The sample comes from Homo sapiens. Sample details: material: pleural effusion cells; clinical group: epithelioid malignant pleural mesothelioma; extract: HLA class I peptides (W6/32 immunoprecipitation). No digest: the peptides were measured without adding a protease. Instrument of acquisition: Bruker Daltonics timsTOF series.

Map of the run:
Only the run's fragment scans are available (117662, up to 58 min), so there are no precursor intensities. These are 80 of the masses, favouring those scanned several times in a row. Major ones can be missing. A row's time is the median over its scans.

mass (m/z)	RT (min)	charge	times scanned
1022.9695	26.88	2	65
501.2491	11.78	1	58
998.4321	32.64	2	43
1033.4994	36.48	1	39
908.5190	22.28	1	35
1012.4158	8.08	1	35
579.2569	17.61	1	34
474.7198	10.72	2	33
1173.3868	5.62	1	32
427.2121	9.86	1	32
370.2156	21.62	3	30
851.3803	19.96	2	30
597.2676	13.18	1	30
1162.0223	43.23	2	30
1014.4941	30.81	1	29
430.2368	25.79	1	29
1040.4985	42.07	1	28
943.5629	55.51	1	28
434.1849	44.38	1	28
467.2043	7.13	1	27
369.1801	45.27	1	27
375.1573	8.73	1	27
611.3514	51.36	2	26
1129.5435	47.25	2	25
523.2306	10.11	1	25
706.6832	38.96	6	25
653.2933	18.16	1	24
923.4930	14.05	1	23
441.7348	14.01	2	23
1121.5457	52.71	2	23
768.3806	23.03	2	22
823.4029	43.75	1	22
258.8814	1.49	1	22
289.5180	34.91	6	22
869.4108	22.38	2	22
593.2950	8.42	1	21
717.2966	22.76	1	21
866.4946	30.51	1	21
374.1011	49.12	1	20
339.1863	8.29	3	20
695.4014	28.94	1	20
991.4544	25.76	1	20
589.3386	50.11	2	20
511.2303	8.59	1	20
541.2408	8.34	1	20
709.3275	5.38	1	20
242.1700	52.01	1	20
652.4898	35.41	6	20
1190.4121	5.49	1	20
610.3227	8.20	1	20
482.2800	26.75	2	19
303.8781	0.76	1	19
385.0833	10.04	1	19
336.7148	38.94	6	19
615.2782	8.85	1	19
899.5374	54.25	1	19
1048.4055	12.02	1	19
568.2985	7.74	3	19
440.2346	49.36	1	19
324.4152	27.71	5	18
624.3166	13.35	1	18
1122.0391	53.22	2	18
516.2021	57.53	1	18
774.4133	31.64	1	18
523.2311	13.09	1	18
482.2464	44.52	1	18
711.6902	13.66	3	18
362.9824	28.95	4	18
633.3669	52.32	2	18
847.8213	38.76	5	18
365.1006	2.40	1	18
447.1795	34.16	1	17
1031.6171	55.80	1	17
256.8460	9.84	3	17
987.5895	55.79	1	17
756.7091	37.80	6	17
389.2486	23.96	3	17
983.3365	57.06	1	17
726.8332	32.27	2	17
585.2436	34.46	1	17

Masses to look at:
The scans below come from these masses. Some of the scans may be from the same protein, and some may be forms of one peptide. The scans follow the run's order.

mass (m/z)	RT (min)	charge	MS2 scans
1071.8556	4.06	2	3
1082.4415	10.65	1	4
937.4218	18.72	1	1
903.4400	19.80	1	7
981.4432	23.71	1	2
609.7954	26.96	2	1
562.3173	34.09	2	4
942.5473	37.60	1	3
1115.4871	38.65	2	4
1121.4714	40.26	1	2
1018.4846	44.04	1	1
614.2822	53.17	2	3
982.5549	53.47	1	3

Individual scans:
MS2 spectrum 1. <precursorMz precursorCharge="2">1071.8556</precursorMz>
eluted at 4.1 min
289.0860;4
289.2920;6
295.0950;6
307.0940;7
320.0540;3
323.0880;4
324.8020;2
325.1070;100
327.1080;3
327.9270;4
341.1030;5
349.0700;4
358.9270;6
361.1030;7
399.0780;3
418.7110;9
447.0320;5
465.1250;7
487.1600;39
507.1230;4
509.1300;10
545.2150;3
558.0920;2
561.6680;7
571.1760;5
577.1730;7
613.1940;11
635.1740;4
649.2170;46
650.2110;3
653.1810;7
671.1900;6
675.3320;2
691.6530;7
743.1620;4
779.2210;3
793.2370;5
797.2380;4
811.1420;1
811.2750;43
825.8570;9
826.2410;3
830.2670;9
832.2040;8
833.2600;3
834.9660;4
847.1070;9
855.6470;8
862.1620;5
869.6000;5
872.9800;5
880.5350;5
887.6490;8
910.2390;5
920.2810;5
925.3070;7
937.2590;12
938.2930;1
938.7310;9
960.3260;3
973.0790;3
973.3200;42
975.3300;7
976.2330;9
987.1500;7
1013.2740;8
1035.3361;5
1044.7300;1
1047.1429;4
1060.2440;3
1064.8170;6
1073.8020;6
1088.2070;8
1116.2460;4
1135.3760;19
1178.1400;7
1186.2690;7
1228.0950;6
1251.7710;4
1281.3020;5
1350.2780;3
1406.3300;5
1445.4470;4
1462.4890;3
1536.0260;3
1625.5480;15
Top candidate: none found

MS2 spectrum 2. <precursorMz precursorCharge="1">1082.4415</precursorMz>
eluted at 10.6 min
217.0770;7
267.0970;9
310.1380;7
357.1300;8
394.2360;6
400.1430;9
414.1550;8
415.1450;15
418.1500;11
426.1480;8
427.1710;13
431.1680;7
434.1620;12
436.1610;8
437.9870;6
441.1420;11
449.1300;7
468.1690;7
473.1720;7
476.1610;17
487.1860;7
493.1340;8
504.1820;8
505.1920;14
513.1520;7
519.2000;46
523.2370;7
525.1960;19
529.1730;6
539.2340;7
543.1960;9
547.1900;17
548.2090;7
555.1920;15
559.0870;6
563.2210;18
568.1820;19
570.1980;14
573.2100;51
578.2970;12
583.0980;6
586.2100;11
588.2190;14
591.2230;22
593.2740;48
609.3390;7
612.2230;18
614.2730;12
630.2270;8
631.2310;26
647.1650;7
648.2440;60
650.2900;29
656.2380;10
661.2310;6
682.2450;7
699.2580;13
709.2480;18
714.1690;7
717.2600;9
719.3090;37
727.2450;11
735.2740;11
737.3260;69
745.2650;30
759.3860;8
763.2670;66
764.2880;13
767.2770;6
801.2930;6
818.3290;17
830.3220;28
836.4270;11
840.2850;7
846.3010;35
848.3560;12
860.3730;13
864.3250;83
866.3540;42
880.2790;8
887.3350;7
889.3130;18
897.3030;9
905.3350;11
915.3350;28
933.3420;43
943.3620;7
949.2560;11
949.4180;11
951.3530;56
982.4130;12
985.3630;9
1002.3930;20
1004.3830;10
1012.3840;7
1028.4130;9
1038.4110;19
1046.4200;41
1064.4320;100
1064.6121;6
Top candidate: SEESGTGDTSL
Confidence in the match: 0.85
Alternatives: SESENTDTLS - 0.10
More than one peptide fits the precursor and some of the fragments.
Protein: BTB/POZ domain-containing protein 9 (BTBD9, Q96Q07)
Peaks accounted for (top candidate): b2 at 217.0770; a6 at 563.2210; b6-H2O at 573.2100; b6 at 591.2230; y6 at 593.2740; b7-H2O at 630.2270; b7 at 648.2440; y7 at 650.2900; y8-H2O at 719.3090; a8 at 735.2740; y8 at 737.3260; b8-H2O at 745.2650; b8 at 763.2670; b9-H2O at 846.3010; y9-H2O at 848.3560; b9 at 864.3250; y9 at 866.3540; b10-H2O at 933.3420; b10 at 951.3530; precursor-H2O at 1064.4320

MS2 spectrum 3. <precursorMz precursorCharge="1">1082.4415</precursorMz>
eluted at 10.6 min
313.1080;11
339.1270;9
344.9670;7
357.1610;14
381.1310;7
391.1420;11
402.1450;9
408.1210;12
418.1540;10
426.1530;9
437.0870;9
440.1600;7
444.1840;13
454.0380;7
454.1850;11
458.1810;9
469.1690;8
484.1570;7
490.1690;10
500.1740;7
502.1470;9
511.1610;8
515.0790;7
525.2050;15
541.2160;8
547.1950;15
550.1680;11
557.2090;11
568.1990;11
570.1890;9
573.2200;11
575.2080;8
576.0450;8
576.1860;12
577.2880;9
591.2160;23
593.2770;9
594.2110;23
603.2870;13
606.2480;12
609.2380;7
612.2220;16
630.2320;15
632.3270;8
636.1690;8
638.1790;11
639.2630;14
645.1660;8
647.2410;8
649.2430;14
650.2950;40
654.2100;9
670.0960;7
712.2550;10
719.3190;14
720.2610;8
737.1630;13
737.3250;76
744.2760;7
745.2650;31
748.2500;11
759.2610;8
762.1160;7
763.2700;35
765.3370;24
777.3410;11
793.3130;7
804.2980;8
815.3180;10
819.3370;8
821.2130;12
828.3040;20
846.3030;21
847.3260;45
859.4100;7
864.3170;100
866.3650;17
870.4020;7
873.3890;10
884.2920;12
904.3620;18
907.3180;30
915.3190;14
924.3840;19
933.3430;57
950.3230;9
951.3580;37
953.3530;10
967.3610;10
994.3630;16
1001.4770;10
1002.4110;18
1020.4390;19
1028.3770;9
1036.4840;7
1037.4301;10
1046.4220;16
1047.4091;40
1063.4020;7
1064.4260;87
The same precursor as scan 2 and at about the same time. Shared peaks include that scan's b6, b8, b9, b10, y6, y7, y8 and y9.
Top candidate: SEESGTGDTSL
Confidence in the match: 0.99
Protein: BTB/POZ domain-containing protein 9 (BTBD9, Q96Q07)
Peaks accounted for: b5 at 490.1690; b6-H2O at 573.2200; b6 at 591.2160; y6 at 593.2770; b7-H2O at 630.2320; y7 at 650.2950; y8-H2O at 719.3190; y8 at 737.3250; b8-H2O at 745.2650; b8 at 763.2700; b9-H2O at 846.3030; b9 at 864.3170; y9 at 866.3650; b10-H2O at 933.3430; b10 at 951.3580; precursor-H2O at 1064.4260

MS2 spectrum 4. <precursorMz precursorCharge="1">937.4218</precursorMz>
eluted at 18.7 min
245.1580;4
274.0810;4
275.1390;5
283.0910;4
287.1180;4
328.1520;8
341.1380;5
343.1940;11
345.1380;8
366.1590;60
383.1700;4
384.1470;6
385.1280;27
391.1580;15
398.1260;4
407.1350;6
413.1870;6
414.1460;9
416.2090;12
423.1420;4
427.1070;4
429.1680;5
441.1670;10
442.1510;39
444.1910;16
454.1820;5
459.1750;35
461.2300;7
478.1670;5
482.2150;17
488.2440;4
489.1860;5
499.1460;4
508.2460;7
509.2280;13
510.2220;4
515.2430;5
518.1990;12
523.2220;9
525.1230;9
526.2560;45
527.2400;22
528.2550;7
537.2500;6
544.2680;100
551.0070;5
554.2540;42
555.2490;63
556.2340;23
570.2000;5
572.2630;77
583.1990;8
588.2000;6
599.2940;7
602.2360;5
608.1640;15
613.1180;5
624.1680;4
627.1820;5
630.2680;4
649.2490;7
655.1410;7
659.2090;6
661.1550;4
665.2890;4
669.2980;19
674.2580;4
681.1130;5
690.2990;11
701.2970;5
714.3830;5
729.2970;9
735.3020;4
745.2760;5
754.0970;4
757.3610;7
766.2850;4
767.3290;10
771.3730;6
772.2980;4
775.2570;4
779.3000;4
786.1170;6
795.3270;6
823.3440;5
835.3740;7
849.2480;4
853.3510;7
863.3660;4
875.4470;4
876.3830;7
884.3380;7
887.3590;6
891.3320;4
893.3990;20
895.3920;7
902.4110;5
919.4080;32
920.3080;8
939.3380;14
Top candidate: QTDGGIPSY
Confidence in the match: 0.99
Protein: Terminal uridylyltransferase 4 (TUT4, Q5TAX3)
Peaks accounted for: b3 at 345.1380; y3 at 366.1590; b4-H2O at 384.1470; b4-NH3 at 385.1280; b5-H2O at 441.1670; b5-NH3 at 442.1510; b5 at 459.1750; y4-H2O at 461.2300; a6 at 544.2680; b6-H2O at 554.2540; b6-NH3 at 555.2490; b6 at 572.2630; b7 at 669.2980; y7-H2O at 690.2990; precursor-H2O at 919.4080

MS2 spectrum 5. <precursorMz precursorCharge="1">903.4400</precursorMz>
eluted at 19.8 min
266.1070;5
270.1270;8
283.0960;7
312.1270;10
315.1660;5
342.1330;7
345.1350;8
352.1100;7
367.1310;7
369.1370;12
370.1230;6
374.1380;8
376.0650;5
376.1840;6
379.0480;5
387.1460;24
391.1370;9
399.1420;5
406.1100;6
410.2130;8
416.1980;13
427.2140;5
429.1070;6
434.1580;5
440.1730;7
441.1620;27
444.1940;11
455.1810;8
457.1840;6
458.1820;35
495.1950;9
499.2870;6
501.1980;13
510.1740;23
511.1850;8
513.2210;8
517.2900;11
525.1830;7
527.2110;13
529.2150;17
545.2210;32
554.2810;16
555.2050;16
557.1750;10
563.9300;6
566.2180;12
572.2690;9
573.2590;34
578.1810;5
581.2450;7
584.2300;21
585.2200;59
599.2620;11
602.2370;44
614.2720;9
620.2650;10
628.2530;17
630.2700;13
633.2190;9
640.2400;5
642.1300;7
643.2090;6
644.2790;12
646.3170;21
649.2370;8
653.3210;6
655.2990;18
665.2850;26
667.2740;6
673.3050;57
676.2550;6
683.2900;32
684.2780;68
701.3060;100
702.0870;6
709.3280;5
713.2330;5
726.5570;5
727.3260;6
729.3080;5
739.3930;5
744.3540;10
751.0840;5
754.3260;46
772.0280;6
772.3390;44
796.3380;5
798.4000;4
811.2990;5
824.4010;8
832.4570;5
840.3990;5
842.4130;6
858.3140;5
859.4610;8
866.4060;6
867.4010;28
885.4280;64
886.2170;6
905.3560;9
Top candidate: QEEASGVAL
Confidence in the match: 0.99
Protein: Delta(3,5)-Delta(2,4)-dienoyl-CoA isomerase, mitochondrial (ECH1, Q13011)
Peaks accounted for: internal ASGV at 315.1660; internal EASG at 345.1350; b3 at 387.1460; b4-H2O at 440.1730; b4-NH3 at 441.1620; b4 at 458.1820; y6-H2O at 499.2870; y6 at 517.2900; b5-H2O at 527.2110; b5 at 545.2210; b6-H2O at 584.2300; b6-NH3 at 585.2200; b6 at 602.2370; y7 at 646.3170; a7 at 673.3050; b7-H2O at 683.2900; b7-NH3 at 684.2780; b7 at 701.3060; a8 at 744.3540; b8-H2O at 754.3260; b8 at 772.3390; precursor-H2O at 885.4280

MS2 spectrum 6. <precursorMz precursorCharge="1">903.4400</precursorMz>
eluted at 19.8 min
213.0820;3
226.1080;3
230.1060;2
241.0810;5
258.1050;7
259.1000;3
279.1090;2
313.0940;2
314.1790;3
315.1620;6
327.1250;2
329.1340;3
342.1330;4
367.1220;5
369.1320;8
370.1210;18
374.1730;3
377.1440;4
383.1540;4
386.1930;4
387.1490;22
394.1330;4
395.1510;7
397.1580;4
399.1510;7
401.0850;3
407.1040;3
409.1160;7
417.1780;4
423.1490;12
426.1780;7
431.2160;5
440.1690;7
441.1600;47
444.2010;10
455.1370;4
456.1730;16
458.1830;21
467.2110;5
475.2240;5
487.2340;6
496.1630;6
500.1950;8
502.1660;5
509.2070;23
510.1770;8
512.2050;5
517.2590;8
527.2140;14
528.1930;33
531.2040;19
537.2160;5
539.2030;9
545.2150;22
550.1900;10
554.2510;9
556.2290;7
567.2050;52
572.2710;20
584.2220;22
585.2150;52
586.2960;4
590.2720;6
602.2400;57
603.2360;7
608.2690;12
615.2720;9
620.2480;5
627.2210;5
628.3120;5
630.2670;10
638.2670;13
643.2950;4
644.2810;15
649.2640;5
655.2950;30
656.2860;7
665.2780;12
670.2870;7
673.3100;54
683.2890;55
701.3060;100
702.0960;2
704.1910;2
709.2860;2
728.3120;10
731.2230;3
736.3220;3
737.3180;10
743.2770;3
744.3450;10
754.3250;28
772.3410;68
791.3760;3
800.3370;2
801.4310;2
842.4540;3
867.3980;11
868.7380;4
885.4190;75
The same precursor as scan 5 and at about the same time. Recurring here: scan 5's b3, b4, b5, b6, b7 and b8.
Top candidate: QEEASGVAL
Confidence in the match: 0.99
Protein: Delta(3,5)-Delta(2,4)-dienoyl-CoA isomerase, mitochondrial (ECH1, Q13011)
Peaks accounted for: b2 at 258.1050; internal ASGV at 315.1620; b3 at 387.1490; b4-H2O at 440.1690; b4-NH3 at 441.1600; b4 at 458.1830; b5-H2O at 527.2140; b5-NH3 at 528.1930; b5 at 545.2150; b6-H2O at 584.2220; b6-NH3 at 585.2150; b6 at 602.2400; b6+i at 603.2360; a7 at 673.3100; b7-H2O at 683.2890; b7 at 701.3060; a8 at 744.3450; b8-H2O at 754.3250; b8 at 772.3410; precursor-H2O at 885.4190

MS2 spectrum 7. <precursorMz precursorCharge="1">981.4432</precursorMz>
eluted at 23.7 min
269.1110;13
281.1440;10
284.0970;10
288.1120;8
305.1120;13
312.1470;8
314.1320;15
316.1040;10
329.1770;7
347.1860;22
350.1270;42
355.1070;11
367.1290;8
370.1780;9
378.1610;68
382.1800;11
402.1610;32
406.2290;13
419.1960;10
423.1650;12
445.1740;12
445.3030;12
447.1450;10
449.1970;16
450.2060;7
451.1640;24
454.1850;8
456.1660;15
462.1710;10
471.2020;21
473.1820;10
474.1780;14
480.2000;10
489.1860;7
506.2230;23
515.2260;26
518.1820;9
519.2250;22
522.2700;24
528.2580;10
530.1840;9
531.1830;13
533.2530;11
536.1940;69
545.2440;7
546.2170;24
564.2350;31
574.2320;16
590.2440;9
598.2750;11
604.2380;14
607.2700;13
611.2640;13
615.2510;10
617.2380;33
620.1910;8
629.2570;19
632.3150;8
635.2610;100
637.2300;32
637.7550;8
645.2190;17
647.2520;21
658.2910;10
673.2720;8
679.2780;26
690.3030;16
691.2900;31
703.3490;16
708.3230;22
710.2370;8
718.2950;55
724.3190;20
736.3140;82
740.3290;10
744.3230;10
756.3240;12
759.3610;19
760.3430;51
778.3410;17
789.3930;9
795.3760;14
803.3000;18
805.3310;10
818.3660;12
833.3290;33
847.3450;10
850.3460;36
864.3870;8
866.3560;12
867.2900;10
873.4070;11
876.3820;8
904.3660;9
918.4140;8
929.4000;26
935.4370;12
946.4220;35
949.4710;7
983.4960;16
Top candidate: GEYVDATNL
Confidence in the match: 0.99
Protein: Beta-hexosaminidase subunit beta (HEXB, P07686)
Peaks accounted for: internal DAT at 288.1120; y3-H2O at 329.1770; y3 at 347.1860; b3 at 350.1270; internal YVD at 378.1610; internal DATN at 402.1610; b4 at 449.1970; b4+i at 450.2060; y5-H2O at 515.2260; y5 at 533.2530; b5-H2O at 546.2170; b5 at 564.2350; a6 at 607.2700; b6-H2O at 617.2380; y6 at 632.3150; b6 at 635.2610; b7-H2O at 718.2950; b7 at 736.3140; y7-NH3 at 778.3410; y7 at 795.3760; b8-NH3 at 833.3290; b8 at 850.3460

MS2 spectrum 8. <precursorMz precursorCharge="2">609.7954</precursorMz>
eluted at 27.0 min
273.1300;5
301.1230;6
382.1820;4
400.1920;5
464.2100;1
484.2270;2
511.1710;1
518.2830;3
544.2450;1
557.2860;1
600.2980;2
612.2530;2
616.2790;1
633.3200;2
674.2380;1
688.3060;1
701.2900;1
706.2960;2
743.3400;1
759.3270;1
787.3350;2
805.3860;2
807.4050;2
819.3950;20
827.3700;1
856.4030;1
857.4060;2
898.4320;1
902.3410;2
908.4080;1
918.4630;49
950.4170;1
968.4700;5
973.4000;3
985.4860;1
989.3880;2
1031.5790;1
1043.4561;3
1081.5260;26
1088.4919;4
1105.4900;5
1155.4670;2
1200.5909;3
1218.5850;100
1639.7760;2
Top candidate: unassigned

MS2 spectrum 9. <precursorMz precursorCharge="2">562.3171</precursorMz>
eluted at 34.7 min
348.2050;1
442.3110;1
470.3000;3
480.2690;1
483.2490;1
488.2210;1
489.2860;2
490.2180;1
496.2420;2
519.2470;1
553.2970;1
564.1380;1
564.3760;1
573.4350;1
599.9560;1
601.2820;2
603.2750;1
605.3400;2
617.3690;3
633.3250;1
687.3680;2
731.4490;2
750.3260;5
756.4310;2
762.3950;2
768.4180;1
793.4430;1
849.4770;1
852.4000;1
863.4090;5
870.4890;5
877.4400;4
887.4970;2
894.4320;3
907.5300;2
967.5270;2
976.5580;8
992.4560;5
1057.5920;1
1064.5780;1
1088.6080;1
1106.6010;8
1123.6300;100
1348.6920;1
Top candidate: RSLLFRNAF
Confidence in the match: 0.90
Protein: N-sulphoglucosamine sulphohydrolase (SGSH, P51688)
Peaks accounted for: a4 at 442.3110; b4 at 470.3000; precursor-H2O^2 at 553.2970; b5 at 617.3690; b6-NH3 at 756.4310; b7-NH3 at 870.4890; b7 at 887.4970; y8 at 967.5270; precursor at 1123.6300

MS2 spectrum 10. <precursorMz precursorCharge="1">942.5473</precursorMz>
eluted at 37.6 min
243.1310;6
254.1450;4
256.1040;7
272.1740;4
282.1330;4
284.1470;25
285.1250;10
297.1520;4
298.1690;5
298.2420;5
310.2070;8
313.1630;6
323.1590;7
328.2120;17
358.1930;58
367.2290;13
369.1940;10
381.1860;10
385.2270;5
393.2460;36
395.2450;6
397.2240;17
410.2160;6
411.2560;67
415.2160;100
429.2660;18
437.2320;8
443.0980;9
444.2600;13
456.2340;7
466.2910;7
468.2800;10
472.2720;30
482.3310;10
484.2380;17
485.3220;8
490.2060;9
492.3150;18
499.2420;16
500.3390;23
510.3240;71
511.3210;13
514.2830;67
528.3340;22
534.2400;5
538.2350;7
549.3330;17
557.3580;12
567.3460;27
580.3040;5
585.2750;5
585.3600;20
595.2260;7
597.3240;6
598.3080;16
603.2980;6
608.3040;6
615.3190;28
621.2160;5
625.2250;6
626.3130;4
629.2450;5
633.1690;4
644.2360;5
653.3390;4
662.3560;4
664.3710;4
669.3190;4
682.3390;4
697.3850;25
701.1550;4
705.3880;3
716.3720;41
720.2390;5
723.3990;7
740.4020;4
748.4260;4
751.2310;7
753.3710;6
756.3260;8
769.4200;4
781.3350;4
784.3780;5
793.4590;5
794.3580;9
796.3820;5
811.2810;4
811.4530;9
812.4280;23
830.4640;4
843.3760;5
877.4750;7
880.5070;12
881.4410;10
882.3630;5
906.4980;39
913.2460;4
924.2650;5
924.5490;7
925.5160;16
Top candidate: IITTVGPEL
Confidence in the match: 0.99
Protein: HEAT repeat-containing protein 5B (HEATR5B, Q9P2D3)
Peaks accounted for: y2-H2O at 243.1310; internal VGP at 254.1450; b3 at 328.2120; y3 at 358.1930; b4-H2O at 411.2560; y4 at 415.2160; b4 at 429.2660; a5 at 500.3390; b5-H2O at 510.3240; b5-H2O+i at 511.3210; y5 at 514.2830; b5 at 528.3340; a6 at 557.3580; b6-H2O at 567.3460; b6 at 585.3600; y6-H2O at 597.3240; y6 at 615.3190; y7 at 716.3720; b8 at 811.4530; precursor-H2O at 924.5490; precursor-NH3 at 925.5160

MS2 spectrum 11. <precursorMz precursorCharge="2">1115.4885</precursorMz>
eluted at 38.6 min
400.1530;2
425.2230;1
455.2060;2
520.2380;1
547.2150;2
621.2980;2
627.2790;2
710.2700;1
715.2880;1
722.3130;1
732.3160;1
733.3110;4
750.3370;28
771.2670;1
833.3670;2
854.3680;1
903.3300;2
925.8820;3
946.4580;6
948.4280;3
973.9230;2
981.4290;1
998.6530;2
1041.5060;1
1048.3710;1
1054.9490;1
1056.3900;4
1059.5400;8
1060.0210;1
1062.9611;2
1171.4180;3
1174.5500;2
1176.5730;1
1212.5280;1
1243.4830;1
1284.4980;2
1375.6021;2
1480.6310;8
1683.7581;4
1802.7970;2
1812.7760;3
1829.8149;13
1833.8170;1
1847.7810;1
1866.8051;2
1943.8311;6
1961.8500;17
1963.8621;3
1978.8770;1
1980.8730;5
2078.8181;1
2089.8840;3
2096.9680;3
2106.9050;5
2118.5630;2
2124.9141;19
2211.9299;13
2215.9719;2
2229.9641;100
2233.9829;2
Top candidate: unassigned

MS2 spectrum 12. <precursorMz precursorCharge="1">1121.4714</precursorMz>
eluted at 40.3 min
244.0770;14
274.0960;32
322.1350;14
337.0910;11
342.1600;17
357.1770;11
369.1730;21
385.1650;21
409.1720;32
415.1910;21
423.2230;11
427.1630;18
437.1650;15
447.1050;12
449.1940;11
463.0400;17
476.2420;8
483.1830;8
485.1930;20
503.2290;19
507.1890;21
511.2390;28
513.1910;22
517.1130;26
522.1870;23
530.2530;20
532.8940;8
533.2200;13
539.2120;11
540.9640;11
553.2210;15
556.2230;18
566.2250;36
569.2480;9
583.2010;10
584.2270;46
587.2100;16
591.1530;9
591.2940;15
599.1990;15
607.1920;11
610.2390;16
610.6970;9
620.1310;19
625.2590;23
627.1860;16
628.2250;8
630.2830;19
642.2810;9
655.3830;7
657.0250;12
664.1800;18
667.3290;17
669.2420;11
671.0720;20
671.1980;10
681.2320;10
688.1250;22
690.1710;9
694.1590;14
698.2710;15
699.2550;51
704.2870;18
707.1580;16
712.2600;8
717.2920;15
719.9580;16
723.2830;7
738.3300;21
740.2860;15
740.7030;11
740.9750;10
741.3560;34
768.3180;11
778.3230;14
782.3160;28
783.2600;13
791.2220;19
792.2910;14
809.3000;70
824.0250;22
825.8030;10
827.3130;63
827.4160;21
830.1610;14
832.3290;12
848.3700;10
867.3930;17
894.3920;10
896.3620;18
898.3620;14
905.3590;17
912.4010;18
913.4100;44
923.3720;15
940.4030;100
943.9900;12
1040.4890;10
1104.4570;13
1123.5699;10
Top candidate: ASDYFDQLY
Confidence in the match: 0.99
Protein: Glutamine--tRNA ligase (QARS1, P47897)
Peaks accounted for: b3 at 274.0960; internal DQL at 357.1770; a4 at 409.1720; y3 at 423.2230; b4 at 437.1650; internal SDYF at 513.1910; b5-H2O at 566.2250; b5 at 584.2270; b6-H2O at 681.2320; b6 at 699.2550; b7-H2O at 809.3000; b7 at 827.3130; y6 at 848.3700; a8 at 912.4010; b8-NH3 at 923.3720; b8 at 940.4030; precursor-NH3 at 1104.4570

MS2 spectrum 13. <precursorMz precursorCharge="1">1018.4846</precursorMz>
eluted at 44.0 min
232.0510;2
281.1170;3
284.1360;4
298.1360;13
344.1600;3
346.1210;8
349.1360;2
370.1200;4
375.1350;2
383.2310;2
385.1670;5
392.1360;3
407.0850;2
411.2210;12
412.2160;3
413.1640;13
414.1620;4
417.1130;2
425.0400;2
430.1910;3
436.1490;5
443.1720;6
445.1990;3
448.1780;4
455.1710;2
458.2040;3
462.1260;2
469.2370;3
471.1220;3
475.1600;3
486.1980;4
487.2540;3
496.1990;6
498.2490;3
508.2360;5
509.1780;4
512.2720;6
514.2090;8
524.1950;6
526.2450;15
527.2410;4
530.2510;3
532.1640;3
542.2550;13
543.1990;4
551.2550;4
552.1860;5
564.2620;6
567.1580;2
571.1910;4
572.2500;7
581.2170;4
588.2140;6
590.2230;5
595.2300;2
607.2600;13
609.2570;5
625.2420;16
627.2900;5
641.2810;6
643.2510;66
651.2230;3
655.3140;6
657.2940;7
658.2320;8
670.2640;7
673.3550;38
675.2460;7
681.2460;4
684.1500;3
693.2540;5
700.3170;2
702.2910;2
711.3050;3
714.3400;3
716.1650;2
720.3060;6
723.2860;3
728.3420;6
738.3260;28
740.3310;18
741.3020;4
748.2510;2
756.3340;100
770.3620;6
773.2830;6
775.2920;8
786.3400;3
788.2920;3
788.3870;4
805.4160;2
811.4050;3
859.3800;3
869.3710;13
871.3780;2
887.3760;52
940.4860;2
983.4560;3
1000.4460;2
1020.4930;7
Top candidate: TEDPAELML
Confidence in the match: 0.90
Protein: Ribosomal biogenesis protein LAS1L (LAS1L, Q9Y4W2)
Peaks accounted for: internal PAE at 298.1360; b3 at 346.1210; internal PAEL at 411.2210; internal EDPA at 413.1640; internal EDPA+i at 414.1620; b4 at 443.1720; y4-H2O at 487.2540; b5-H2O at 496.1990; b5 at 514.2090; internal PAELM at 542.2550; b6-H2O at 625.2420; b6 at 643.2510; y6 at 673.3550; a7 at 728.3420; b7-H2O at 738.3260; b7 at 756.3340; y7-H2O at 770.3620; y7 at 788.3870; a8 at 859.3800; b8-H2O at 869.3710; b8 at 887.3760; precursor-H2O at 1000.4460

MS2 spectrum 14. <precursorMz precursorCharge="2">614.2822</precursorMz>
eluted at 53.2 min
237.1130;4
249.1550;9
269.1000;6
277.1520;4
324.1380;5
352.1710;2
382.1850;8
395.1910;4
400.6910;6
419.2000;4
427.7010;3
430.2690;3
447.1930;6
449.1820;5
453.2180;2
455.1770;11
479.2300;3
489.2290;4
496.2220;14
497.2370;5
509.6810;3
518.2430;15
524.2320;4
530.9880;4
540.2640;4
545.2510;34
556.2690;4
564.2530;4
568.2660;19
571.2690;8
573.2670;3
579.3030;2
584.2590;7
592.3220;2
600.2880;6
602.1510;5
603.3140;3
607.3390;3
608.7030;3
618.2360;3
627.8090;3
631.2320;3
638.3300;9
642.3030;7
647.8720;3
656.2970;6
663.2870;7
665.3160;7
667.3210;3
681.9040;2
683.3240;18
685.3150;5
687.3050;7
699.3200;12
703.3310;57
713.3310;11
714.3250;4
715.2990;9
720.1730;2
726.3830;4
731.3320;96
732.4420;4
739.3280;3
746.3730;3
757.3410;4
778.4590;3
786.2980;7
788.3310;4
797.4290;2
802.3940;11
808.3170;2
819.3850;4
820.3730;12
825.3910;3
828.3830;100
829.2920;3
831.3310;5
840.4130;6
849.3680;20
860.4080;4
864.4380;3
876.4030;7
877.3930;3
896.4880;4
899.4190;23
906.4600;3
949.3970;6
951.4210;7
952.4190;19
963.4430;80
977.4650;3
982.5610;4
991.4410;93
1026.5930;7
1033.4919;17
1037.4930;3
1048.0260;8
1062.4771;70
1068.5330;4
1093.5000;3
Top candidate: YLMHWPYAF
Confidence in the match: 0.99
Protein: Aldo-keto reductase family 1 member A1 (AKR1A1, P14550)
Peaks accounted for: a2 at 249.1550; internal MH at 269.1000; b2 at 277.1520; internal HW at 324.1380; internal LMH at 382.1850; internal WPY at 447.1930; internal MHW at 455.1770; y4-H2O at 479.2300; b7^2 at 496.2220; y4 at 497.2370; internal WPYA at 518.2430; b4 at 545.2510; internal LMHW at 568.2660; internal HWPY at 584.2590; y5 at 683.3240; a5 at 703.3310; b5-H2O at 713.3310; b5-H2O+i at 714.3250; b5 at 731.3320; y6 at 820.3730; b6 at 828.3830; y7 at 951.4210; a7 at 963.4430; b7 at 991.4410; b8 at 1062.4771

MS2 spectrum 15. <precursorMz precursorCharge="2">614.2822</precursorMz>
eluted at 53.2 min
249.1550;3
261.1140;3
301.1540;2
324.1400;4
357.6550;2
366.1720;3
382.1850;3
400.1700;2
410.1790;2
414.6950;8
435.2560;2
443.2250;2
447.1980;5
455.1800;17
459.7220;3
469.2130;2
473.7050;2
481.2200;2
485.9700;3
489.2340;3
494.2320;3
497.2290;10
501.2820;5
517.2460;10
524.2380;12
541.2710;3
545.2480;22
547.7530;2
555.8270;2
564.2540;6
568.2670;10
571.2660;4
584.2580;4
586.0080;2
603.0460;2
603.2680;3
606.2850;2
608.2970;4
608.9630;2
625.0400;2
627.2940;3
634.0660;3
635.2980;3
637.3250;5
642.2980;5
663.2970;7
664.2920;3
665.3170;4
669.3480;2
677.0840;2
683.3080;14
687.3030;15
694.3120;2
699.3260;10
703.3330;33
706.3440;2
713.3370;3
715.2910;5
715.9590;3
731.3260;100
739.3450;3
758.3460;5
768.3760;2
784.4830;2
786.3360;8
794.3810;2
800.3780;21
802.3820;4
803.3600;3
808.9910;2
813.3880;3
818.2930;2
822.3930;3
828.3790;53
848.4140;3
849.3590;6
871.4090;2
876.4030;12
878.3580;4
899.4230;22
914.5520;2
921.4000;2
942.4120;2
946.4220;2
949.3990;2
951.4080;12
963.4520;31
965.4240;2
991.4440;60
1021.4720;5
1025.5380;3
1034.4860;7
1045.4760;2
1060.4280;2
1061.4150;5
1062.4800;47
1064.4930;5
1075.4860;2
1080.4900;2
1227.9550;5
The same precursor as scan 14 and at about the same time. Recurring here: scan 14's b4, b5, b6, b7, b8, y4, y5 and y7.
Top candidate: YLMHWPYAF
Confidence in the match: 0.99
Protein: Aldo-keto reductase family 1 member A1 (AKR1A1, P14550)
Peaks accounted for: a2 at 249.1550; internal HW at 324.1400; b5^2 at 366.1720; internal LMH at 382.1850; b6^2 at 414.6950; internal WPY at 447.1980; internal MHW at 455.1800; y4 at 497.2290; b4 at 545.2480; internal LMHW at 568.2670; internal HWPY at 584.2580; y5 at 683.3080; a5 at 703.3330; b5 at 731.3260; a6 at 800.3780; b6 at 828.3790; y7 at 951.4080; a7 at 963.4520; b7 at 991.4440; a8 at 1034.4860; b8 at 1062.4800; y8 at 1064.4930

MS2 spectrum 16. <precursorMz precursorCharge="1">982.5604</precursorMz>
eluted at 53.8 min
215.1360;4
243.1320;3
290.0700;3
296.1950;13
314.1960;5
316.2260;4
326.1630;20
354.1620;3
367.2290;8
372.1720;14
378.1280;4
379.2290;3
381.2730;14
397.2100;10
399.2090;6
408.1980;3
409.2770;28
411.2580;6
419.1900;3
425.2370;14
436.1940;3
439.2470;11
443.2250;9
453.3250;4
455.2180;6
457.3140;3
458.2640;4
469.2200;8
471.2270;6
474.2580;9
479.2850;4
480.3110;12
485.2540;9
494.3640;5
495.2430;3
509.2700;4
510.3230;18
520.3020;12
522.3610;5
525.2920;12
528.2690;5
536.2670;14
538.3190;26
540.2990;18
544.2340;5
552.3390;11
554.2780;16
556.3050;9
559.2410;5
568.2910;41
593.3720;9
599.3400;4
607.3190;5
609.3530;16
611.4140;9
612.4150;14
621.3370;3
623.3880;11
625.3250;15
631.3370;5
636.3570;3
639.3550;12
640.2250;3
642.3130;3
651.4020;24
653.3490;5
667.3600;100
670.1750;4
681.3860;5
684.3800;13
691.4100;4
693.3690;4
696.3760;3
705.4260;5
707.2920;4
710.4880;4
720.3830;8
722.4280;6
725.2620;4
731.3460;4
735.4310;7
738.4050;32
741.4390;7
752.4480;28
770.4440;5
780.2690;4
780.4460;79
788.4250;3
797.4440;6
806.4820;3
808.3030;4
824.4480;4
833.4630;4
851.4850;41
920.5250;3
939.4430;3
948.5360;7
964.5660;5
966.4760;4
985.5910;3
Top candidate: LEEPVVLAL
Confidence in the match: 0.90
Protein: Aldo-keto reductase family 1 member A1 (AKR1A1, P14550)
Peaks accounted for: a2 at 215.1360; b2 at 243.1320; internal PVV at 296.1950; y3 at 316.2260; internal EPV at 326.1630; b3 at 372.1720; internal PVVL at 409.2770; internal EPVV at 425.2370; b4 at 469.2200; internal PVVLA at 480.3110; a5 at 540.2990; b5 at 568.2910; y6 at 611.4140; b6 at 667.3600; y7-H2O at 722.4280; a7 at 752.4480; b7 at 780.4460; b8-H2O at 833.4630; b8 at 851.4850; precursor-H2O at 964.5660

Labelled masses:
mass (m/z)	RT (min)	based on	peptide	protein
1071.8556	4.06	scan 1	no label	-
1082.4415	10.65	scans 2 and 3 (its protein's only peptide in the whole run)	SEESGTGDTSL	BTBD9 (rests on one peptide)
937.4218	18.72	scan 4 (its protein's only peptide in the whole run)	QTDGGIPSY	TUT4 (rests on one peptide)
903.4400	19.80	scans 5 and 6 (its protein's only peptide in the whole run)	QEEASGVAL	ECH1 (rests on one peptide)
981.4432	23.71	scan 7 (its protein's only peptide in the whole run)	GEYVDATNL	HEXB (rests on one peptide)
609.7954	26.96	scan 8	no label	-
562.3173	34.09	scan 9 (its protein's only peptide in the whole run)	RSLLFRNAF	SGSH (rests on one peptide)
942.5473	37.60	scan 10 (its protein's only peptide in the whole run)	IITTVGPEL	HEATR5B (rests on one peptide)
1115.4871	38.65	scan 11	no label	-
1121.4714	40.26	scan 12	ASDYFDQLY	QARS1
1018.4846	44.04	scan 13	TEDPAELML	LAS1L
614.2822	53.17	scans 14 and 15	YLMHWPYAF	AKR1A1
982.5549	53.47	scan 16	LEEPVVLAL	AKR1A1

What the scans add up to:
- Scans 14, 15 and 16: 2 peptides of Aldo-keto reductase family 1 member A1 (AKR1A1, P14550). These scans cover residues 110-118 and 229-237 of its 325 residues.